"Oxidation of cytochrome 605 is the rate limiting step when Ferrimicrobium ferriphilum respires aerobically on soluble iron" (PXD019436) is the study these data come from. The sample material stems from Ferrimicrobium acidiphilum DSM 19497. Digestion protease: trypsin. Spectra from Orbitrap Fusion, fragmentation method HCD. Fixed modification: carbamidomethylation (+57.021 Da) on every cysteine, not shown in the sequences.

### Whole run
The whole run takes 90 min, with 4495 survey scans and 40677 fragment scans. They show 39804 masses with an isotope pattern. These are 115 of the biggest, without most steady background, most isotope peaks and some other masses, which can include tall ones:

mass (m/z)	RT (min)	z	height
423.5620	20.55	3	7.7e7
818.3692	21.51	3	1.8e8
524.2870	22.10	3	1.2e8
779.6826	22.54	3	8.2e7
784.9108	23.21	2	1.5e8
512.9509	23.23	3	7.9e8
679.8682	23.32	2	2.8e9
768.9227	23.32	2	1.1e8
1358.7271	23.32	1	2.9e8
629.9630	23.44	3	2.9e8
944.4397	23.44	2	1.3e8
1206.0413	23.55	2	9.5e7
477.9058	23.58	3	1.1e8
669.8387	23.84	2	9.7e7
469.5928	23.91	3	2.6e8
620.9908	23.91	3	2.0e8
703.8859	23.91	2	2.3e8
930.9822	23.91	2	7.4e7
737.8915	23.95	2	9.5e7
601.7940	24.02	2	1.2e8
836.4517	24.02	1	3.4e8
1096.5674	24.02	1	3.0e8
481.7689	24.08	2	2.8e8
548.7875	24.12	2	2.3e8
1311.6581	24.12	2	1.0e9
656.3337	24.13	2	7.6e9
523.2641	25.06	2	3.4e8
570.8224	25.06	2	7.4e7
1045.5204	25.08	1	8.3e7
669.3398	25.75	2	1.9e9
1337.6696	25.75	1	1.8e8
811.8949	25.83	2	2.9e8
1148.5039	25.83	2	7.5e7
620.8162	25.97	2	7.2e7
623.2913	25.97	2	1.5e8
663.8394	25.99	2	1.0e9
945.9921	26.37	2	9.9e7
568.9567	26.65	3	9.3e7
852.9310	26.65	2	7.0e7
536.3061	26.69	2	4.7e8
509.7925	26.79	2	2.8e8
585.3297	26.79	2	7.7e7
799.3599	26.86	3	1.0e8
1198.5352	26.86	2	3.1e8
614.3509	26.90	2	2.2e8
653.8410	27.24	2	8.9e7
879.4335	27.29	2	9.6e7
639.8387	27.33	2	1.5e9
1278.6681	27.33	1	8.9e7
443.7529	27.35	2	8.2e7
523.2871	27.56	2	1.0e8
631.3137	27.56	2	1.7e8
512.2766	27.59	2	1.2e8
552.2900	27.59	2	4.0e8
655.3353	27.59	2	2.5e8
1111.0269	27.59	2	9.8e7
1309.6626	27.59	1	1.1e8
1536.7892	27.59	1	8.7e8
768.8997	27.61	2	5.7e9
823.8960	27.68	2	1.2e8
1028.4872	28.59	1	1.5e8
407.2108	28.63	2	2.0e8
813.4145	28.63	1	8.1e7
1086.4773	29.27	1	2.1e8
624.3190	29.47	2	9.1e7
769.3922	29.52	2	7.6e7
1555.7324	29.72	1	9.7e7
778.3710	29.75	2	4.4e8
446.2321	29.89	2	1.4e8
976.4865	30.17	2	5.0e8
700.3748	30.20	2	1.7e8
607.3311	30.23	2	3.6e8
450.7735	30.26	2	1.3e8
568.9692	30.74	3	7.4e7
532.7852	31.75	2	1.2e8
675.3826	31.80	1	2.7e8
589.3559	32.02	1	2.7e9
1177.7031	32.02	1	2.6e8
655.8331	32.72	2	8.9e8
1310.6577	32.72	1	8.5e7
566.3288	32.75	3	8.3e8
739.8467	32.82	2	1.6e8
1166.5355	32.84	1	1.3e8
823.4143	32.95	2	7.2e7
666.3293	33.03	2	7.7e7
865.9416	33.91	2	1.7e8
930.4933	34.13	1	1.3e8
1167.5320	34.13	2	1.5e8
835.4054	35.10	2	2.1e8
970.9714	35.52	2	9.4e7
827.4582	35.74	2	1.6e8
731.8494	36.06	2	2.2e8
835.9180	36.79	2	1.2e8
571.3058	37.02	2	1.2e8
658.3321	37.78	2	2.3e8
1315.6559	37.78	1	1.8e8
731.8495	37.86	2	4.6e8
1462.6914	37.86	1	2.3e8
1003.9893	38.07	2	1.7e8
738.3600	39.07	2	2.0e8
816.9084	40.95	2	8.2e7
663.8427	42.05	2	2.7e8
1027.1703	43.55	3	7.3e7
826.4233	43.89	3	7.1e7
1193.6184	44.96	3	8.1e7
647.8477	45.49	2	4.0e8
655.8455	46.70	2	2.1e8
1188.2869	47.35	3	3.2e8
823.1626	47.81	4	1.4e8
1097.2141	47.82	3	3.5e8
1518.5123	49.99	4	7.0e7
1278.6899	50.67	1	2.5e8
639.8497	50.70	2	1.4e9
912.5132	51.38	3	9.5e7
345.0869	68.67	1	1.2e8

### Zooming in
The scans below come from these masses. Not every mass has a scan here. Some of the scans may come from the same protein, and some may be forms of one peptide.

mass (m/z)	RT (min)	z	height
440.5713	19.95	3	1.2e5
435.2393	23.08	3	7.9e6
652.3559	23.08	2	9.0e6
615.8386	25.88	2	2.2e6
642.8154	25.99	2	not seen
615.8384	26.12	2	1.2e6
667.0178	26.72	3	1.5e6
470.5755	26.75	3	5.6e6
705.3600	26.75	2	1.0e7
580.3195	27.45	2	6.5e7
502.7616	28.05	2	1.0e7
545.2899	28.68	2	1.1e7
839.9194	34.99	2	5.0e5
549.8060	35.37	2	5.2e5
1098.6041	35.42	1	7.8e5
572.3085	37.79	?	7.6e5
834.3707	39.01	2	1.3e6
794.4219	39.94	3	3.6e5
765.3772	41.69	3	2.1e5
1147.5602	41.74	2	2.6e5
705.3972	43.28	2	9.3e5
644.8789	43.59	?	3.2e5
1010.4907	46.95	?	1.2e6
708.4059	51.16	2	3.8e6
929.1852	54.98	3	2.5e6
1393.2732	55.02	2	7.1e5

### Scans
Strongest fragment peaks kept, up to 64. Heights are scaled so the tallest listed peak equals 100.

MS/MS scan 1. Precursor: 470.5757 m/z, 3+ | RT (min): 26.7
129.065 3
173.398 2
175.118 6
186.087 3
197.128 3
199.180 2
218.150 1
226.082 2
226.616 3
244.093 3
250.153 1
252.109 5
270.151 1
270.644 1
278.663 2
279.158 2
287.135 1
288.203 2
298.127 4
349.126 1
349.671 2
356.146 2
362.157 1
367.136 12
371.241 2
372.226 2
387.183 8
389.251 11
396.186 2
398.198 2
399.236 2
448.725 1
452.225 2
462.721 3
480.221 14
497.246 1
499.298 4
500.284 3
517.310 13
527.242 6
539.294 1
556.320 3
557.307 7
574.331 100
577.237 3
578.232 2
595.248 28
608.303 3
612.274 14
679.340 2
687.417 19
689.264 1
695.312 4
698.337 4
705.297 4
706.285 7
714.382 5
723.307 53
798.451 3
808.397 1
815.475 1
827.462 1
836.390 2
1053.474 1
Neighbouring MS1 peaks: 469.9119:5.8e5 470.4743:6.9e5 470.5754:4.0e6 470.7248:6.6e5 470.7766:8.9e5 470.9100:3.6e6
First choice: HNDLDQIGQTLR
Match confidence: high
Could also be: none
Source protein: Alanine--tRNA ligase (alaS, A0A0D8FXD1)
Marked peaks:
y1	175.118
GQ internal	186.087
DQ internal	244.093
y4-H2O^2	250.153
b2	252.109
y5-H2O^2	278.663
y5-NH3^2	279.158
GQT internal	287.135
y2	288.203
b5^2	298.127
b3-H2O	349.126
b6^2	362.157
b3	367.136
y3-H2O	371.241
y3-NH3	372.226
y3	389.251
y7-H2O^2	399.236
a4	452.225
b4	480.221
y4-H2O	499.298
y4-NH3	500.284
y4	517.310
y5-H2O	556.320
y5-NH3	557.307
y5	574.331
b5-H2O	577.237
b5	595.248
y6	687.417
a6	695.312
b6-H2O	705.297
b6-NH3	706.285
b6	723.307
y7-NH3	798.451
a7	808.397
y7	815.475
b7	836.390

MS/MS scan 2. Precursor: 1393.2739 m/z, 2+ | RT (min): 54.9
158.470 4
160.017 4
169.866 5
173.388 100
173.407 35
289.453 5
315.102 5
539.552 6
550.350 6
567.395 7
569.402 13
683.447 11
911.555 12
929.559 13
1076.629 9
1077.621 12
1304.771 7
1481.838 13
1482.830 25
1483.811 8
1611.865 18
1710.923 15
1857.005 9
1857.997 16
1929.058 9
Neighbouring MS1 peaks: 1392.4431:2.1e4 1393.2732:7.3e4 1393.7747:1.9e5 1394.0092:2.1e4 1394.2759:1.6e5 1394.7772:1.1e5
First choice: VLLQLYQAFVEGDADLVEVNPLIVK
Match confidence: fairly high
Could also be: none
Source protein: Succinate--CoA ligase [ADP-forming] subunit beta (sucC, A0A0D8FTE7)
Marked peaks:
b5-NH3	550.350
b5	567.395
y5	569.402
y6	683.447
y8	911.555
b8	929.559
b9	1076.629
y14	1481.838
y17	1857.005
b17-NH3	1857.997

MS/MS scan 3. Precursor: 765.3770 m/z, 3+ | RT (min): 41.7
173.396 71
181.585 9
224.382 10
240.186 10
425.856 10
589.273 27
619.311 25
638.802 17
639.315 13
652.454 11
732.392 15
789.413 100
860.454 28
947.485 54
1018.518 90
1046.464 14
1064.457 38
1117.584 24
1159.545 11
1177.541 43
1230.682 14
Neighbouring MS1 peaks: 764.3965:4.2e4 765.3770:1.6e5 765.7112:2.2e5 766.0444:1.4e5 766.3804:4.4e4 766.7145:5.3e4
First choice: EGFTETEAAQLVASAGIEEVSR
Match confidence: fairly high
Could also be: none
Source protein: Succinate--CoA ligase [ADP-forming] subunit beta (sucC, A0A0D8FTE7)
Marked peaks:
y5	619.311
y6	732.392
y7	789.413
y8	860.454
y9	947.485
y10	1018.518
b10	1064.457
y11	1117.584
b11-H2O	1159.545
b11	1177.541
y12	1230.682

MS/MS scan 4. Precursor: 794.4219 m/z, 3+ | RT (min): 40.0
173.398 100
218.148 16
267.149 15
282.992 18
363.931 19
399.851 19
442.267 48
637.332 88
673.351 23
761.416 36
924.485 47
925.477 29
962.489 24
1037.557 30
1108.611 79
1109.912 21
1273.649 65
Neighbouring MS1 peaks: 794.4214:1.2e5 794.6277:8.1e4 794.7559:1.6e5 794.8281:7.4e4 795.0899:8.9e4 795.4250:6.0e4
First choice: ANHTATHLLQWALREVLGDHV
Match confidence: low
Could also be: none
Source protein: Alanine--tRNA ligase (alaS, A0A0D8FXD1), if the peptide is right
Marked peaks:
b11^2	637.332
y8	924.485
y9	1037.557
y10	1108.611
b11	1273.649

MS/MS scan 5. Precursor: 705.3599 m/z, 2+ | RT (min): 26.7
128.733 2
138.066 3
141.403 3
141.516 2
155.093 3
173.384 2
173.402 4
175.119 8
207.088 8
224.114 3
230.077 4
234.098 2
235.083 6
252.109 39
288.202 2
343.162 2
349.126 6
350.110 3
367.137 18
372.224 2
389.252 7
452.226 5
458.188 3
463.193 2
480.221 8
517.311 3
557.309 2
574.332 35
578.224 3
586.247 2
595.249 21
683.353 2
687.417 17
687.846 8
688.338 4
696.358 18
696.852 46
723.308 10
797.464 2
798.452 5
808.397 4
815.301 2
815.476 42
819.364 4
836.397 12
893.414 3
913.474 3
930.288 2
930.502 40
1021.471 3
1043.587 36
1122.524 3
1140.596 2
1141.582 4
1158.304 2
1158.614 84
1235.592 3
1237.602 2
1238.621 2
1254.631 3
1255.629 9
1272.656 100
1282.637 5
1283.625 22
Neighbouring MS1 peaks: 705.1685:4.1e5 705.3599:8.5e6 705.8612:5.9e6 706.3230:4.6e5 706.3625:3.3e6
The same neutral mass as scan 1, at another charge and at about the same time. The peaks in common include scan 1's b7, y1, y2, y3, y4, y5, y6 and y7.
First choice: HNDLDQIGQTLR
Match confidence: high
Could also be: none
Source protein: Alanine--tRNA ligase (alaS, A0A0D8FXD1)
Marked peaks:
y1	175.119
a2	224.114
ND internal	230.077
b2-H2O	234.098
b2-NH3	235.083
b2	252.109
y2	288.202
NDL internal	343.162
b3-H2O	349.126
b3-NH3	350.110
b3	367.137
y3-NH3	372.224
y3	389.252
a4	452.226
NDLD internal	458.188
b4-NH3	463.193
b4	480.221
y4	517.311
y5-NH3	557.309
y5	574.332
b5-NH3	578.224
b5	595.249
y6	687.417
precursor-H2O^2	696.358
precursor-NH3^2	696.852
b6	723.308
y7-H2O	797.464
y7-NH3	798.452
a7	808.397
y7	815.476
b7-NH3	819.364
b7	836.397
b8	893.414
y8-NH3	913.474
y8	930.502
b9	1021.471
y9	1043.587
b10	1122.524
y10-H2O	1140.596
y10-NH3	1141.582
y10	1158.614
y11-NH3	1255.629
y11	1272.656

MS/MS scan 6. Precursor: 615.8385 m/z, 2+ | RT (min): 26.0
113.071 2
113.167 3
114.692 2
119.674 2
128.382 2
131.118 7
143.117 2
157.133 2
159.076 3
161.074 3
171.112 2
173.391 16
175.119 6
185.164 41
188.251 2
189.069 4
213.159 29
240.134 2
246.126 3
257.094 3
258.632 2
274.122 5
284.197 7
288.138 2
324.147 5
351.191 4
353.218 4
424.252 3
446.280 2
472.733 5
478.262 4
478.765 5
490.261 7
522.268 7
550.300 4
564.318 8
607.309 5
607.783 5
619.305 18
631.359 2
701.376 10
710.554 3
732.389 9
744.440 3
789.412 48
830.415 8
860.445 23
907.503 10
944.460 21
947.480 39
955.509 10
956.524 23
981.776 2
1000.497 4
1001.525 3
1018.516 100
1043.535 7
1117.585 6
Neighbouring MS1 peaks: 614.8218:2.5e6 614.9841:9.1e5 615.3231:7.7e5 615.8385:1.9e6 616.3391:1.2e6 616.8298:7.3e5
Against scan 3, this peptide measures about 1063.45 Da lighter. Shared peaks include that scan's y5, y6, y7, y8, y9, y10 and y11.
First choice: LVASAGIEEVSR
Match confidence: high
Could also be: none
Source protein: Succinate--CoA ligase [ADP-forming] subunit beta (sucC, A0A0D8FTE7)
Marked peaks:
VA-CO internal	143.117
AS internal	159.076
VA internal	171.112
y1	175.119
a2	185.164
b2	213.159
b3	284.197
b4-H2O	353.218
b5-H2O	424.252
y4	490.261
y5	619.305
y6	732.389
y7	789.412
y8	860.445
y9	947.480
y10-H2O	1000.497
y10	1018.516
y11	1117.585

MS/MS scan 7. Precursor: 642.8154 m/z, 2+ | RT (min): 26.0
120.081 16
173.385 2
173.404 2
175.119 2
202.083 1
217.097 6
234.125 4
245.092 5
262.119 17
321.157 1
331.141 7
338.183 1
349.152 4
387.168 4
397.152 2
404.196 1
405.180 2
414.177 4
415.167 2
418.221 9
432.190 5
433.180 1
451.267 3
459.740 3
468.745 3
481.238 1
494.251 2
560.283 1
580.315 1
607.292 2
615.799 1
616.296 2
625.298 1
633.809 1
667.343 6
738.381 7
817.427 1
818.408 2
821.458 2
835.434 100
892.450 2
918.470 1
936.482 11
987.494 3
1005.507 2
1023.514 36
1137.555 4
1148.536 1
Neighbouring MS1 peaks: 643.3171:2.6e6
First choice: FNSTPASEIYR
Match confidence: high
Could also be: none
Source protein: L-glyceraldehyde 3-phosphate reductase (gpr3, A0A0D8FSN1)
Marked peaks:
Imm-F	120.081
y1	175.119
NS internal	202.083
a2	234.125
b2-NH3	245.092
b2	262.119
a3	321.157
b3-H2O	331.141
y2	338.183
b3	349.152
y7^2	418.221
b4-H2O	432.190
y3	451.267
y8-H2O^2	459.740
y8^2	468.745
y10-H2O^2	560.283
y4	580.315
precursor-H2O^2	633.809
y5	667.343
y6	738.381
y7-H2O	817.427
y7-NH3	818.408
y7	835.434
y8-H2O	918.470
y8	936.482
y9-H2O	1005.507
y9	1023.514
y10	1137.555

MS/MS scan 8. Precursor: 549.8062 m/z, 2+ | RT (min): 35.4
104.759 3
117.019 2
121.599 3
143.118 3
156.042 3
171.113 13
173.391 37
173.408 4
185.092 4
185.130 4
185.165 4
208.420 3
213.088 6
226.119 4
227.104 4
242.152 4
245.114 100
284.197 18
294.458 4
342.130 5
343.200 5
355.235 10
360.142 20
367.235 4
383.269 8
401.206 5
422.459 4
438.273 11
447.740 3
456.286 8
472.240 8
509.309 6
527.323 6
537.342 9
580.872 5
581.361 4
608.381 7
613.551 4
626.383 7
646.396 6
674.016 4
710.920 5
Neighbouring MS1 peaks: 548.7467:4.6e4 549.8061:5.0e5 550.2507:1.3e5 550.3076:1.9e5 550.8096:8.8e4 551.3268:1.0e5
First choice: VALVATAIDPE
Match confidence: high
Could also be: none
Source protein: Alanine--tRNA ligase (alaS, A0A0D8FXD1)
Marked peaks:
a2	143.118
b2	171.113
DP-CO internal	185.092
AL internal	185.130
DP internal	213.088
y2-H2O	227.104
y2	245.114
b3	284.197
y3-H2O	342.130
VATA internal	343.200
ALVA internal	355.235
y3	360.142
b4	383.269
TAID internal	401.206
b6-H2O	537.342
b7-H2O	608.381
b7	626.383

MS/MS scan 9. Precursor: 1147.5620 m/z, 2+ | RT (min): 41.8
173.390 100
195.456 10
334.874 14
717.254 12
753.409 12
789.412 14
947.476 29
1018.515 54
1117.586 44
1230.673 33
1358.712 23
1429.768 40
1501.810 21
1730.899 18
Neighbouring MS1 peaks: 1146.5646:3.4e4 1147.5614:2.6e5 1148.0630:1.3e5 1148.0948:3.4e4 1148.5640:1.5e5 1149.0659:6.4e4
Same neutral mass as scan 3, in a different charge state and at about the same time. Shared peaks include that scan's y7, y9, y10, y11 and y12.
First choice: EGFTETEAAQLVASAGIEEVSR
Match confidence: fairly high
Could also be: none
Source protein: Succinate--CoA ligase [ADP-forming] subunit beta (sucC, A0A0D8FTE7)
Marked peaks:
y7	789.412
y9	947.476
y10	1018.515
y11	1117.586
y12	1230.673
y14	1429.768
y17	1730.899

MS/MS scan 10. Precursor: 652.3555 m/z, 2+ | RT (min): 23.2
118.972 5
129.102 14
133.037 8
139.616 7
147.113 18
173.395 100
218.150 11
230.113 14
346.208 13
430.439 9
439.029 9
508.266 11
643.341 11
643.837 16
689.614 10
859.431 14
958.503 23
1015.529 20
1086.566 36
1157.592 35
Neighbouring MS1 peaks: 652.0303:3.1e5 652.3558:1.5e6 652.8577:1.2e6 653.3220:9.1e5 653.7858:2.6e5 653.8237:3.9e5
First choice: IRVEETMVGAAK
Match confidence: fairly high
Could also be: none
Source protein: Succinate--CoA ligase [ADP-forming] subunit beta (sucC, A0A0D8FTE7)
Marked peaks:
y1-H2O	129.102
y1	147.113
y2	218.150
y4	346.208
b9^2	508.266
precursor-NH3^2	643.837
b7	859.431
b8	958.503
b9	1015.529
b10	1086.566
b11	1157.592

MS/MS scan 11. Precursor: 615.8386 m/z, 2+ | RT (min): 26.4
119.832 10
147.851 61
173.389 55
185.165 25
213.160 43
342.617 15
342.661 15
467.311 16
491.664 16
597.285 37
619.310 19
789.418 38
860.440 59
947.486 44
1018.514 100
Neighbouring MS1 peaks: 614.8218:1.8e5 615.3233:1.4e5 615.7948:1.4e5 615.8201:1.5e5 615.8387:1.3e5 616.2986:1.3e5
Same precursor as scan 6 and at about the same time. Recurring here: that scan's b2, y5, y7, y8, y9 and y10.
First choice: LVASAGIEEVSR
Match confidence: fairly high
Could also be: none
Source protein: Succinate--CoA ligase [ADP-forming] subunit beta (sucC, A0A0D8FTE7)
Marked peaks:
a2	185.165
b2	213.160
y5	619.310
y7	789.418
y8	860.440
y9	947.486
y10	1018.514

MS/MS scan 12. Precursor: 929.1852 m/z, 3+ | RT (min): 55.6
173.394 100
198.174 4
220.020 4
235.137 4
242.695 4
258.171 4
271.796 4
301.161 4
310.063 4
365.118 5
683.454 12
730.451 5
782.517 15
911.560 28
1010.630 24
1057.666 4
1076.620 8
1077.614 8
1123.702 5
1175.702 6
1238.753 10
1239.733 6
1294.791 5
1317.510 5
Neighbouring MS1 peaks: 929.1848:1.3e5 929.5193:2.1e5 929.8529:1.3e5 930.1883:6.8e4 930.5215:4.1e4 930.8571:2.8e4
The same neutral mass as scan 2, in a different charge state. Recurring here: scan 2's b9, y6 and y8.
First choice: VLLQLYQAFVEGDADLVEVNPLIVK
Match confidence: fairly high
Could also be: none
Source protein: Succinate--CoA ligase [ADP-forming] subunit beta (sucC, A0A0D8FTE7)
Marked peaks:
y6	683.454
b6	730.451
y7	782.517
y8	911.560
y9	1010.630
b9	1076.620
b9 isotope	1077.614
y10	1123.702
b10	1175.702
y11	1238.753

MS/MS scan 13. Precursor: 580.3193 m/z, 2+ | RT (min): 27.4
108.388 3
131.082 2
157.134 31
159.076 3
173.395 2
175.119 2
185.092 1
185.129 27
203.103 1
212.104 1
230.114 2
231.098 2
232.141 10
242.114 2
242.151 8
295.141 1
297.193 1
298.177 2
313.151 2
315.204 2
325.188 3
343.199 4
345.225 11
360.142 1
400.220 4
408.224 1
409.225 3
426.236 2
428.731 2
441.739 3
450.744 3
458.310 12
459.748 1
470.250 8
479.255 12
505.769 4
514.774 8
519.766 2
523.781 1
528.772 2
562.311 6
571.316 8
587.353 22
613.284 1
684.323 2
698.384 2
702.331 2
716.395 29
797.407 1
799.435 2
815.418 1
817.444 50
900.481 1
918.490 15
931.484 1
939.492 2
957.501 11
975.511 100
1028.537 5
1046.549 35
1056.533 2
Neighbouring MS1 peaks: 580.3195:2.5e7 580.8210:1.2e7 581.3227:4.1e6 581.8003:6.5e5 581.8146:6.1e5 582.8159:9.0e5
First choice: LAGTTEEILGR
Match confidence: high
Could also be: none
Source protein: L-glyceraldehyde 3-phosphate reductase (gpr3, A0A0D8FSN1)
Marked peaks:
GT-CO internal	131.082
a2	157.134
GT internal	159.076
y1	175.119
TT-H2O internal	185.092
b2	185.129
TT internal	203.103
AGT-H2O internal	212.104
AGT internal	230.114
TE internal	231.098
y2	232.141
b3	242.151
a4	315.204
b4-H2O	325.188
b4	343.199
y3	345.225
TEE internal	360.142
y7-H2O^2	400.220
y7^2	409.225
b5-H2O	426.236
y8-H2O^2	450.744
y4	458.310
y8^2	459.748
y9-H2O^2	479.255
y10-H2O^2	514.774
y10^2	523.781
precursor-H2O^2	571.316
y5	587.353
b7-H2O	684.323
y6-H2O	698.384
b7	702.331
y6	716.395
b8-H2O	797.407
y7-H2O	799.435
b8	815.418
y7	817.444
y8-H2O	900.481
y8	918.490
y9-H2O	957.501
y9	975.511
y10-H2O	1028.537
y10	1046.549

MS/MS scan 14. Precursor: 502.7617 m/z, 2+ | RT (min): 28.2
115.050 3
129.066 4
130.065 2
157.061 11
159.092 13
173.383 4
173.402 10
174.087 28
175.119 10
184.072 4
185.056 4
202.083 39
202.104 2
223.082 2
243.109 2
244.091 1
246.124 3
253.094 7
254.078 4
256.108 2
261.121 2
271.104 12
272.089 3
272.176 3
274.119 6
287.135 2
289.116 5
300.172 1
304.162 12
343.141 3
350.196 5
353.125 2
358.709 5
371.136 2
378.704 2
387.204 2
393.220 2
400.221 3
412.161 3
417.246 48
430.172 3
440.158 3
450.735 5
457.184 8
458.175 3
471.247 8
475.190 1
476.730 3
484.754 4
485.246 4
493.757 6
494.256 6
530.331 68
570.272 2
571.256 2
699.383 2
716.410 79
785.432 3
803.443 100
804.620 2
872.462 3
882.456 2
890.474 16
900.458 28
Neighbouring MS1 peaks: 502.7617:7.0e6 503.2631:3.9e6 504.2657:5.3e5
First choice: NSSWIIER
Match confidence: high
Could also be: none
Source protein: Alanine--tRNA ligase (alaS, A0A0D8FXD1)
Marked peaks:
Imm-W	159.092
a2	174.087
y1	175.119
b2-H2O	184.072
b2-NH3	185.056
b2	202.083
SW-CO internal	246.124
SW-H2O internal	256.108
a3	261.121
b3-H2O	271.104
b3-NH3	272.089
WI-CO internal	272.176
SW internal	274.119
y2-NH3	287.135
b3	289.116
WI internal	300.172
y2	304.162
y5-NH3^2	350.196
y5^2	358.709
SWI internal	387.204
y6-H2O^2	393.220
y3-NH3	400.221
y3	417.246
b4-H2O	457.184
b4	475.190
precursor-H2O^2	493.757
precursor-H2O^2 isotope	494.256
y4	530.331
b5-H2O	570.272
b5-NH3	571.256
y5-NH3	699.383
y5	716.410
y6-H2O	785.432
y6	803.443
y7-H2O	872.462
y7	890.474

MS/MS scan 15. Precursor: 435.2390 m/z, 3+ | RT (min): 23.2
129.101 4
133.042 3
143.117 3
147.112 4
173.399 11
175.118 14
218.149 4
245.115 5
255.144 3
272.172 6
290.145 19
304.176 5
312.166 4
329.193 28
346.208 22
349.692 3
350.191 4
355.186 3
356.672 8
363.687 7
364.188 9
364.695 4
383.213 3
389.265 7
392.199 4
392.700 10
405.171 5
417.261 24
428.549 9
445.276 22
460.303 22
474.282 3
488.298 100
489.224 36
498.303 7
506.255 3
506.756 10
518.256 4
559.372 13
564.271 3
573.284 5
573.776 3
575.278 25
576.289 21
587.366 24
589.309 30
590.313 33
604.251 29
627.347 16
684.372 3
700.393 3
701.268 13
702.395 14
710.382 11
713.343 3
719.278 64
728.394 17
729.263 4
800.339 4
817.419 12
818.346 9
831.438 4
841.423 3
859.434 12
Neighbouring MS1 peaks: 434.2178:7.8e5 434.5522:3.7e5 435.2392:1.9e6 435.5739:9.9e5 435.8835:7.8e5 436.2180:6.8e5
The same neutral mass as scan 10, at another charge and at about the same time. Recurring here: scan 10's b7, y1, y2 and y4.
First choice: IRVEETMVGAAK
Match confidence: fairly high
Could also be: none
Source protein: Succinate--CoA ligase [ADP-forming] subunit beta (sucC, A0A0D8FTE7)
Marked peaks:
y1-H2O	129.101
y1	147.112
y2	218.149
y4	346.208
b6^2	364.695
y5	445.276
b4	498.303
b5	627.347
a6	700.393
b6-H2O	710.382
b6	728.394
a7	831.438
b7-H2O	841.423
b7	859.434
Apparently also in the isolation window: RFGLDHGLDDR [z=3] - y1 175.118, y2 290.145, b2 304.176, y3 405.171, b4 474.282, y4 518.256, y5 575.278, b5 589.309

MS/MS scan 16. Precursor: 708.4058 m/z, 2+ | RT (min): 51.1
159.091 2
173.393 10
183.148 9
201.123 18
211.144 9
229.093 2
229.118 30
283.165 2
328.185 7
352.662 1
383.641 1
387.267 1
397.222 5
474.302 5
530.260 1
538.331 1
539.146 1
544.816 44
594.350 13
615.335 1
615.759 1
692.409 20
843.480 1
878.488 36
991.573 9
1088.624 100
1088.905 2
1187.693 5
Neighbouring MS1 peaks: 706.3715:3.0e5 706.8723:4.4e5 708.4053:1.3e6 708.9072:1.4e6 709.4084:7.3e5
First choice: DIVPLWFASVLR
Match confidence: high
Could also be: none
Source protein: Haloacetate dehalogenase H-2 (dehH2, A0A0D8FWP7)
Marked peaks:
Imm-W	159.091
PL-CO internal	183.148
a2	201.123
PL internal	211.144
b2	229.118
b3	328.185
y3	387.267
PLW internal	397.222
y4	474.302
y9^2	544.816
y10^2	594.350
y6	692.409
y7	878.488
y8	991.573
y9	1088.624
y10	1187.693

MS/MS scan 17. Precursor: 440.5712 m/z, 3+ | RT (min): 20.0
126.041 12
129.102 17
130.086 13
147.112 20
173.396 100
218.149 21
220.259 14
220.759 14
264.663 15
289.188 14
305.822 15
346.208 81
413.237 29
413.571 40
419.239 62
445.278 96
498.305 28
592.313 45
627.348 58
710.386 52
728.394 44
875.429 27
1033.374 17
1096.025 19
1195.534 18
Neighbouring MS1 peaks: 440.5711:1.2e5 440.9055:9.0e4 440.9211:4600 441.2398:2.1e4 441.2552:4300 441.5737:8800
Relative to scan 10, this peptide measures about 16.00 Da heavier. The peaks in common include scan 10's y1, y2 and y4. Shifted by that mass: that scan's b7 to 875.429.
First choice: IRVEETM[Oxidation]VGAAK
Match confidence: high
Could also be: none
Source protein: Succinate--CoA ligase [ADP-forming] subunit beta (sucC, A0A0D8FTE7)
Marked peaks:
y1-H2O	129.102
y1-NH3	130.086
y1	147.112
y2	218.149
y3	289.188
y4	346.208
precursor-CH4SO^3	419.239
y5	445.278
b4	498.305
y6	592.313
b5	627.348
b6-H2O	710.386
b6	728.394
b7	875.429

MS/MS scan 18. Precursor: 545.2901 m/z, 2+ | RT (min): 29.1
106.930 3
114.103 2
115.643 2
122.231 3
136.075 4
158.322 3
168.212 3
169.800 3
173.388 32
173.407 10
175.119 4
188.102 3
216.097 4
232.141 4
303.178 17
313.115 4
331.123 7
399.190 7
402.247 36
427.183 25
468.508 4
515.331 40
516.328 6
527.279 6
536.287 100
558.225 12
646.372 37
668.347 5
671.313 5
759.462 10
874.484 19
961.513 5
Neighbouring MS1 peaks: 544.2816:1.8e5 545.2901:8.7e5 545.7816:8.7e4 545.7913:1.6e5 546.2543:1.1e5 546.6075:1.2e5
First choice: QSDLMIVAGR
Match confidence: high
Could also be: none
Source protein: NADH-quinone oxidoreductase subunit B (nqo6, A0A0D8FYQ3)
Marked peaks:
y1	175.119
a2	188.102
b2	216.097
y2	232.141
y3	303.178
b3-H2O	313.115
b3	331.123
y4	402.247
b4-NH3	427.183
y5	515.331
precursor-H2O^2	536.287
b5-NH3	558.225
y6	646.372
b6-NH3	671.313
y7	759.462
y8	874.484
y9	961.513

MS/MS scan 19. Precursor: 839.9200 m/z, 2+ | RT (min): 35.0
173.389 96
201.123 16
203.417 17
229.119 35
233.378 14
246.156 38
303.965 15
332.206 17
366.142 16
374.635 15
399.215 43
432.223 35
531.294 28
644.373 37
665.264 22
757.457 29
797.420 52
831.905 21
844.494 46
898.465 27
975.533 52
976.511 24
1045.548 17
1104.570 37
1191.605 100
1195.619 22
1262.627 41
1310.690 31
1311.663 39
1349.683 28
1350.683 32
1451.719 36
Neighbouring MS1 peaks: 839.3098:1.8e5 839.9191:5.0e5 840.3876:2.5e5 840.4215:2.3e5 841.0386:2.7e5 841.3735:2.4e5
First choice: VETSASEMSLLVADAR
Match confidence: high
Could also be: none
Source protein: 2',5' RNA ligase family (FEAC_06740, A0A0D8FWA0)
Marked peaks:
a2	201.123
b2	229.119
y2	246.156
y4	432.223
y5	531.294
y6	644.373
y7	757.457
y8	844.494
y9	975.533
y10	1104.570
y11	1191.605
y12	1262.627
y13	1349.683
y13 isotope	1350.683

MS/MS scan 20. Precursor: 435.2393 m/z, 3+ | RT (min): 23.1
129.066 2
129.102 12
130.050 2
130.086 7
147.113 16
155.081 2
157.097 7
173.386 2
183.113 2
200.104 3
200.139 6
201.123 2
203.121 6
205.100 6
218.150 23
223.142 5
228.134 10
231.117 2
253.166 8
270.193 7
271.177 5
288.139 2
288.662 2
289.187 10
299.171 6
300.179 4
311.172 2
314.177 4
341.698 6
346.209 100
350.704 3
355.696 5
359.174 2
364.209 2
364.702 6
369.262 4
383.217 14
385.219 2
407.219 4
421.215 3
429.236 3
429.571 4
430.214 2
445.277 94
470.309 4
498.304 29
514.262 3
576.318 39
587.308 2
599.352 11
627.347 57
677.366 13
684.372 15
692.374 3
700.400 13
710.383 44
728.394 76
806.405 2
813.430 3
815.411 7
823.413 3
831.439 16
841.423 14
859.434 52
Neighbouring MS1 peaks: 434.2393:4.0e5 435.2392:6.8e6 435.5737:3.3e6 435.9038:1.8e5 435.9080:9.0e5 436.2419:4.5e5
The same neutral mass as scan 10, at another charge and at about the same time. The peaks in common include that scan's b7, y1, y2 and y4.
First choice: IRVEETMVGAAK
Match confidence: high
Could also be: none
Source protein: Succinate--CoA ligase [ADP-forming] subunit beta (sucC, A0A0D8FTE7)
Marked peaks:
GA internal	129.066
y1-H2O	129.102
y1-NH3	130.086
y1	147.113
VG internal	157.097
GAA internal	200.104
y2-H2O	200.139
y2-NH3	201.123
MV-CO internal	203.121
y2	218.150
y5^2	223.142
VGA internal	228.134
MV internal	231.117
b2-NH3	253.166
b2	270.193
y3-H2O	271.177
MVG internal	288.139
y6^2	288.662
y3	289.187
VGAA internal	299.171
b5^2	314.177
y4	346.209
b6-H2O^2	355.696
MVGA internal	359.174
b6^2	364.702
b3	369.262
RVE internal	385.219
b7-H2O^2	421.215
precursor-H2O^3	429.236
precursor-H2O^3 isotope	429.571
y5	445.277
a4	470.309
b4	498.304
RVEE internal	514.262
y6	576.318
a5	599.352
b5	627.347
y7	677.366
a6	700.400
b6-H2O	710.383
b6	728.394
y8	806.405
a7	831.439
b7-H2O	841.423
b7	859.434

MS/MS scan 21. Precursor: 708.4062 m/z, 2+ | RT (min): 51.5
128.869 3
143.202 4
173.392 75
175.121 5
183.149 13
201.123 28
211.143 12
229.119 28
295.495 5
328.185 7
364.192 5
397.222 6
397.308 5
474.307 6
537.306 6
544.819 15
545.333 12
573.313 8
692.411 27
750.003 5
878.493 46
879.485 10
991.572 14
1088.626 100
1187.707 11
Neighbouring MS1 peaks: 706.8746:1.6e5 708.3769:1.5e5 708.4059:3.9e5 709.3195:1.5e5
Same precursor as scan 16 and at about the same time. Shared peaks include that scan's b3, y4, y6, y7, y8, y9, y9^2 and y10.
First choice: DIVPLWFASVLR
Match confidence: high
Could also be: none
Source protein: Haloacetate dehalogenase H-2 (dehH2, A0A0D8FWP7)
Marked peaks:
y1	175.121
PL-CO internal	183.149
a2	201.123
PL internal	211.143
b2	229.119
b3	328.185
PLW internal	397.222
y4	474.307
y9^2	544.819
y5	545.333
y6	692.411
y7	878.493
y8	991.572
y9	1088.626
y10	1187.707

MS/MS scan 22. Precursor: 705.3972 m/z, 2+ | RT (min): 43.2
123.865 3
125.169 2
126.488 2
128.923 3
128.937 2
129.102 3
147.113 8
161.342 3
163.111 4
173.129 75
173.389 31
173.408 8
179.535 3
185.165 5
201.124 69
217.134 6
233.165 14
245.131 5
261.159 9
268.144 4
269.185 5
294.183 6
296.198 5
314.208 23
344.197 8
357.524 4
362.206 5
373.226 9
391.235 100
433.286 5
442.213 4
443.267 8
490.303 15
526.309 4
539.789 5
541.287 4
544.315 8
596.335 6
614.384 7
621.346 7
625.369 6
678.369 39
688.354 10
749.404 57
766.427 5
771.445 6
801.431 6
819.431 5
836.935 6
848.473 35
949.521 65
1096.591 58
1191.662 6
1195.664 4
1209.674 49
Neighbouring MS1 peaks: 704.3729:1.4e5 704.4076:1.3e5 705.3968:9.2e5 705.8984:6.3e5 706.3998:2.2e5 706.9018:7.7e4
First choice: TVLFTVAGMVPFK
Match confidence: high
Could also be: none
Source protein: Alanine--tRNA ligase (alaS, A0A0D8FXD1)
Marked peaks:
y1-H2O	129.102
y1	147.113
a2	173.129
b2	201.124
PF-CO internal	217.134
LF-CO internal	233.165
PF internal	245.131
LF internal	261.159
y2	294.183
b3-H2O	296.198
b3	314.208
VPF internal	344.197
LFT internal	362.206
y3-H2O	373.226
y3	391.235
b4-H2O	443.267
y4	490.303
y10-H2O^2	539.789
b5-H2O	544.315
y11-H2O^2	596.335
y5	621.346
y6	678.369
y7	749.404
b8-H2O	771.445
y8	848.473
y9	949.521
y10	1096.591
y11-H2O	1191.662
y11	1209.674

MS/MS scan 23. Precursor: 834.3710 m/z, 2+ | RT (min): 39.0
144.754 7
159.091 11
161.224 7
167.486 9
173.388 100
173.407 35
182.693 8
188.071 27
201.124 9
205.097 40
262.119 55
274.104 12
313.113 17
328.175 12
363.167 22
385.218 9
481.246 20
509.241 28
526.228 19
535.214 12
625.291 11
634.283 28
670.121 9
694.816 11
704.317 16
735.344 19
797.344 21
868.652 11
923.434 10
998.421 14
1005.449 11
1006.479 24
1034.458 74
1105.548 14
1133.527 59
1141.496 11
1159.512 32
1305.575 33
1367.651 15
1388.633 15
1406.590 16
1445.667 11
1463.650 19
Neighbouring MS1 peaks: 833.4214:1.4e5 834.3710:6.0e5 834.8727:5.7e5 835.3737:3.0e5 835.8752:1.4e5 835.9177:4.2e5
First choice: TPFYPEGGGQVGDTGW
Match confidence: fairly high
Could also be: none
Source protein: Alanine--tRNA ligase (alaS, A0A0D8FXD1)
Marked peaks:
Imm-W	159.091
y1	205.097
y2	262.119
GDT internal	274.104
y3	363.167
a4	481.246
b4	509.241
PEGGGQ internal	526.228
y5	535.214
y6	634.283
b10	1034.458
b11	1133.527
y12-H2O	1141.496
y12	1159.512
b13	1305.575
b15	1463.650

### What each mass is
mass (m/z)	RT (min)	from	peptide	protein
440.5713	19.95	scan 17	IRVEETM[Oxidation]VGAAK	sucC
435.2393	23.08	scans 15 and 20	IRVEETMVGAAK	sucC
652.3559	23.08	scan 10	IRVEETMVGAAK	sucC
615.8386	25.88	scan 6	LVASAGIEEVSR	sucC
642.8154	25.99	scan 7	FNSTPASEIYR	gpr3
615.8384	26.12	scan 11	LVASAGIEEVSR	sucC
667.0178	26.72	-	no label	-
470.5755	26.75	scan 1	HNDLDQIGQTLR	alaS
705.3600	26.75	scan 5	HNDLDQIGQTLR	alaS
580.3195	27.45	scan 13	LAGTTEEILGR	gpr3
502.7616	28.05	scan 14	NSSWIIER	alaS
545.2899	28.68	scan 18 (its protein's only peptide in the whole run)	QSDLMIVAGR	nqo6 (rests on one peptide)
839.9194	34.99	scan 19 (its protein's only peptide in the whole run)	VETSASEMSLLVADAR	2',5' RNA ligase family (A0A0D8FWA0) (rests on one peptide)
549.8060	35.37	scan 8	VALVATAIDPE	alaS
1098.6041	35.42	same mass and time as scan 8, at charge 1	VALVATAIDPE	alaS
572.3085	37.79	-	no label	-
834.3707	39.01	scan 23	TPFYPEGGGQVGDTGW	alaS
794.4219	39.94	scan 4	ANHTATHLLQWALREVLGDHV (only a guess)	alaS, if the peptide is right
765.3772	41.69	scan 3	EGFTETEAAQLVASAGIEEVSR	sucC
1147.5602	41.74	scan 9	EGFTETEAAQLVASAGIEEVSR	sucC
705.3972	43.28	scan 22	TVLFTVAGMVPFK	alaS
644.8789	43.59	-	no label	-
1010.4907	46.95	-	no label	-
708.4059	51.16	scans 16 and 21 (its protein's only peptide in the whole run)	DIVPLWFASVLR	dehH2 (rests on one peptide)
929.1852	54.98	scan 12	VLLQLYQAFVEGDADLVEVNPLIVK	sucC
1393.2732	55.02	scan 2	VLLQLYQAFVEGDADLVEVNPLIVK	sucC

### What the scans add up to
- Scans 1, 5, 8, 14, 22 and 23: 5 peptides of Alanine--tRNA ligase (alaS, A0A0D8FXD1). These scans cover residues 33-45, 72-83, 481-496, 752-759 and 794-804 of its 855 residues. Scan 4 may belong here too.
- Scans 2, 3, 6, 9, 10, 11, 12, 15, 17 and 20: 4 peptides of Succinate--CoA ligase [ADP-forming] subunit beta (sucC, A0A0D8FTE7). These scans cover residues 145-166, 172-196 and 361-372 of its 383 residues.
- Scans 7 and 13: 2 peptides of L-glyceraldehyde 3-phosphate reductase (gpr3, A0A0D8FSN1). These scans cover residues 63-73 and 236-246 of its 332 residues.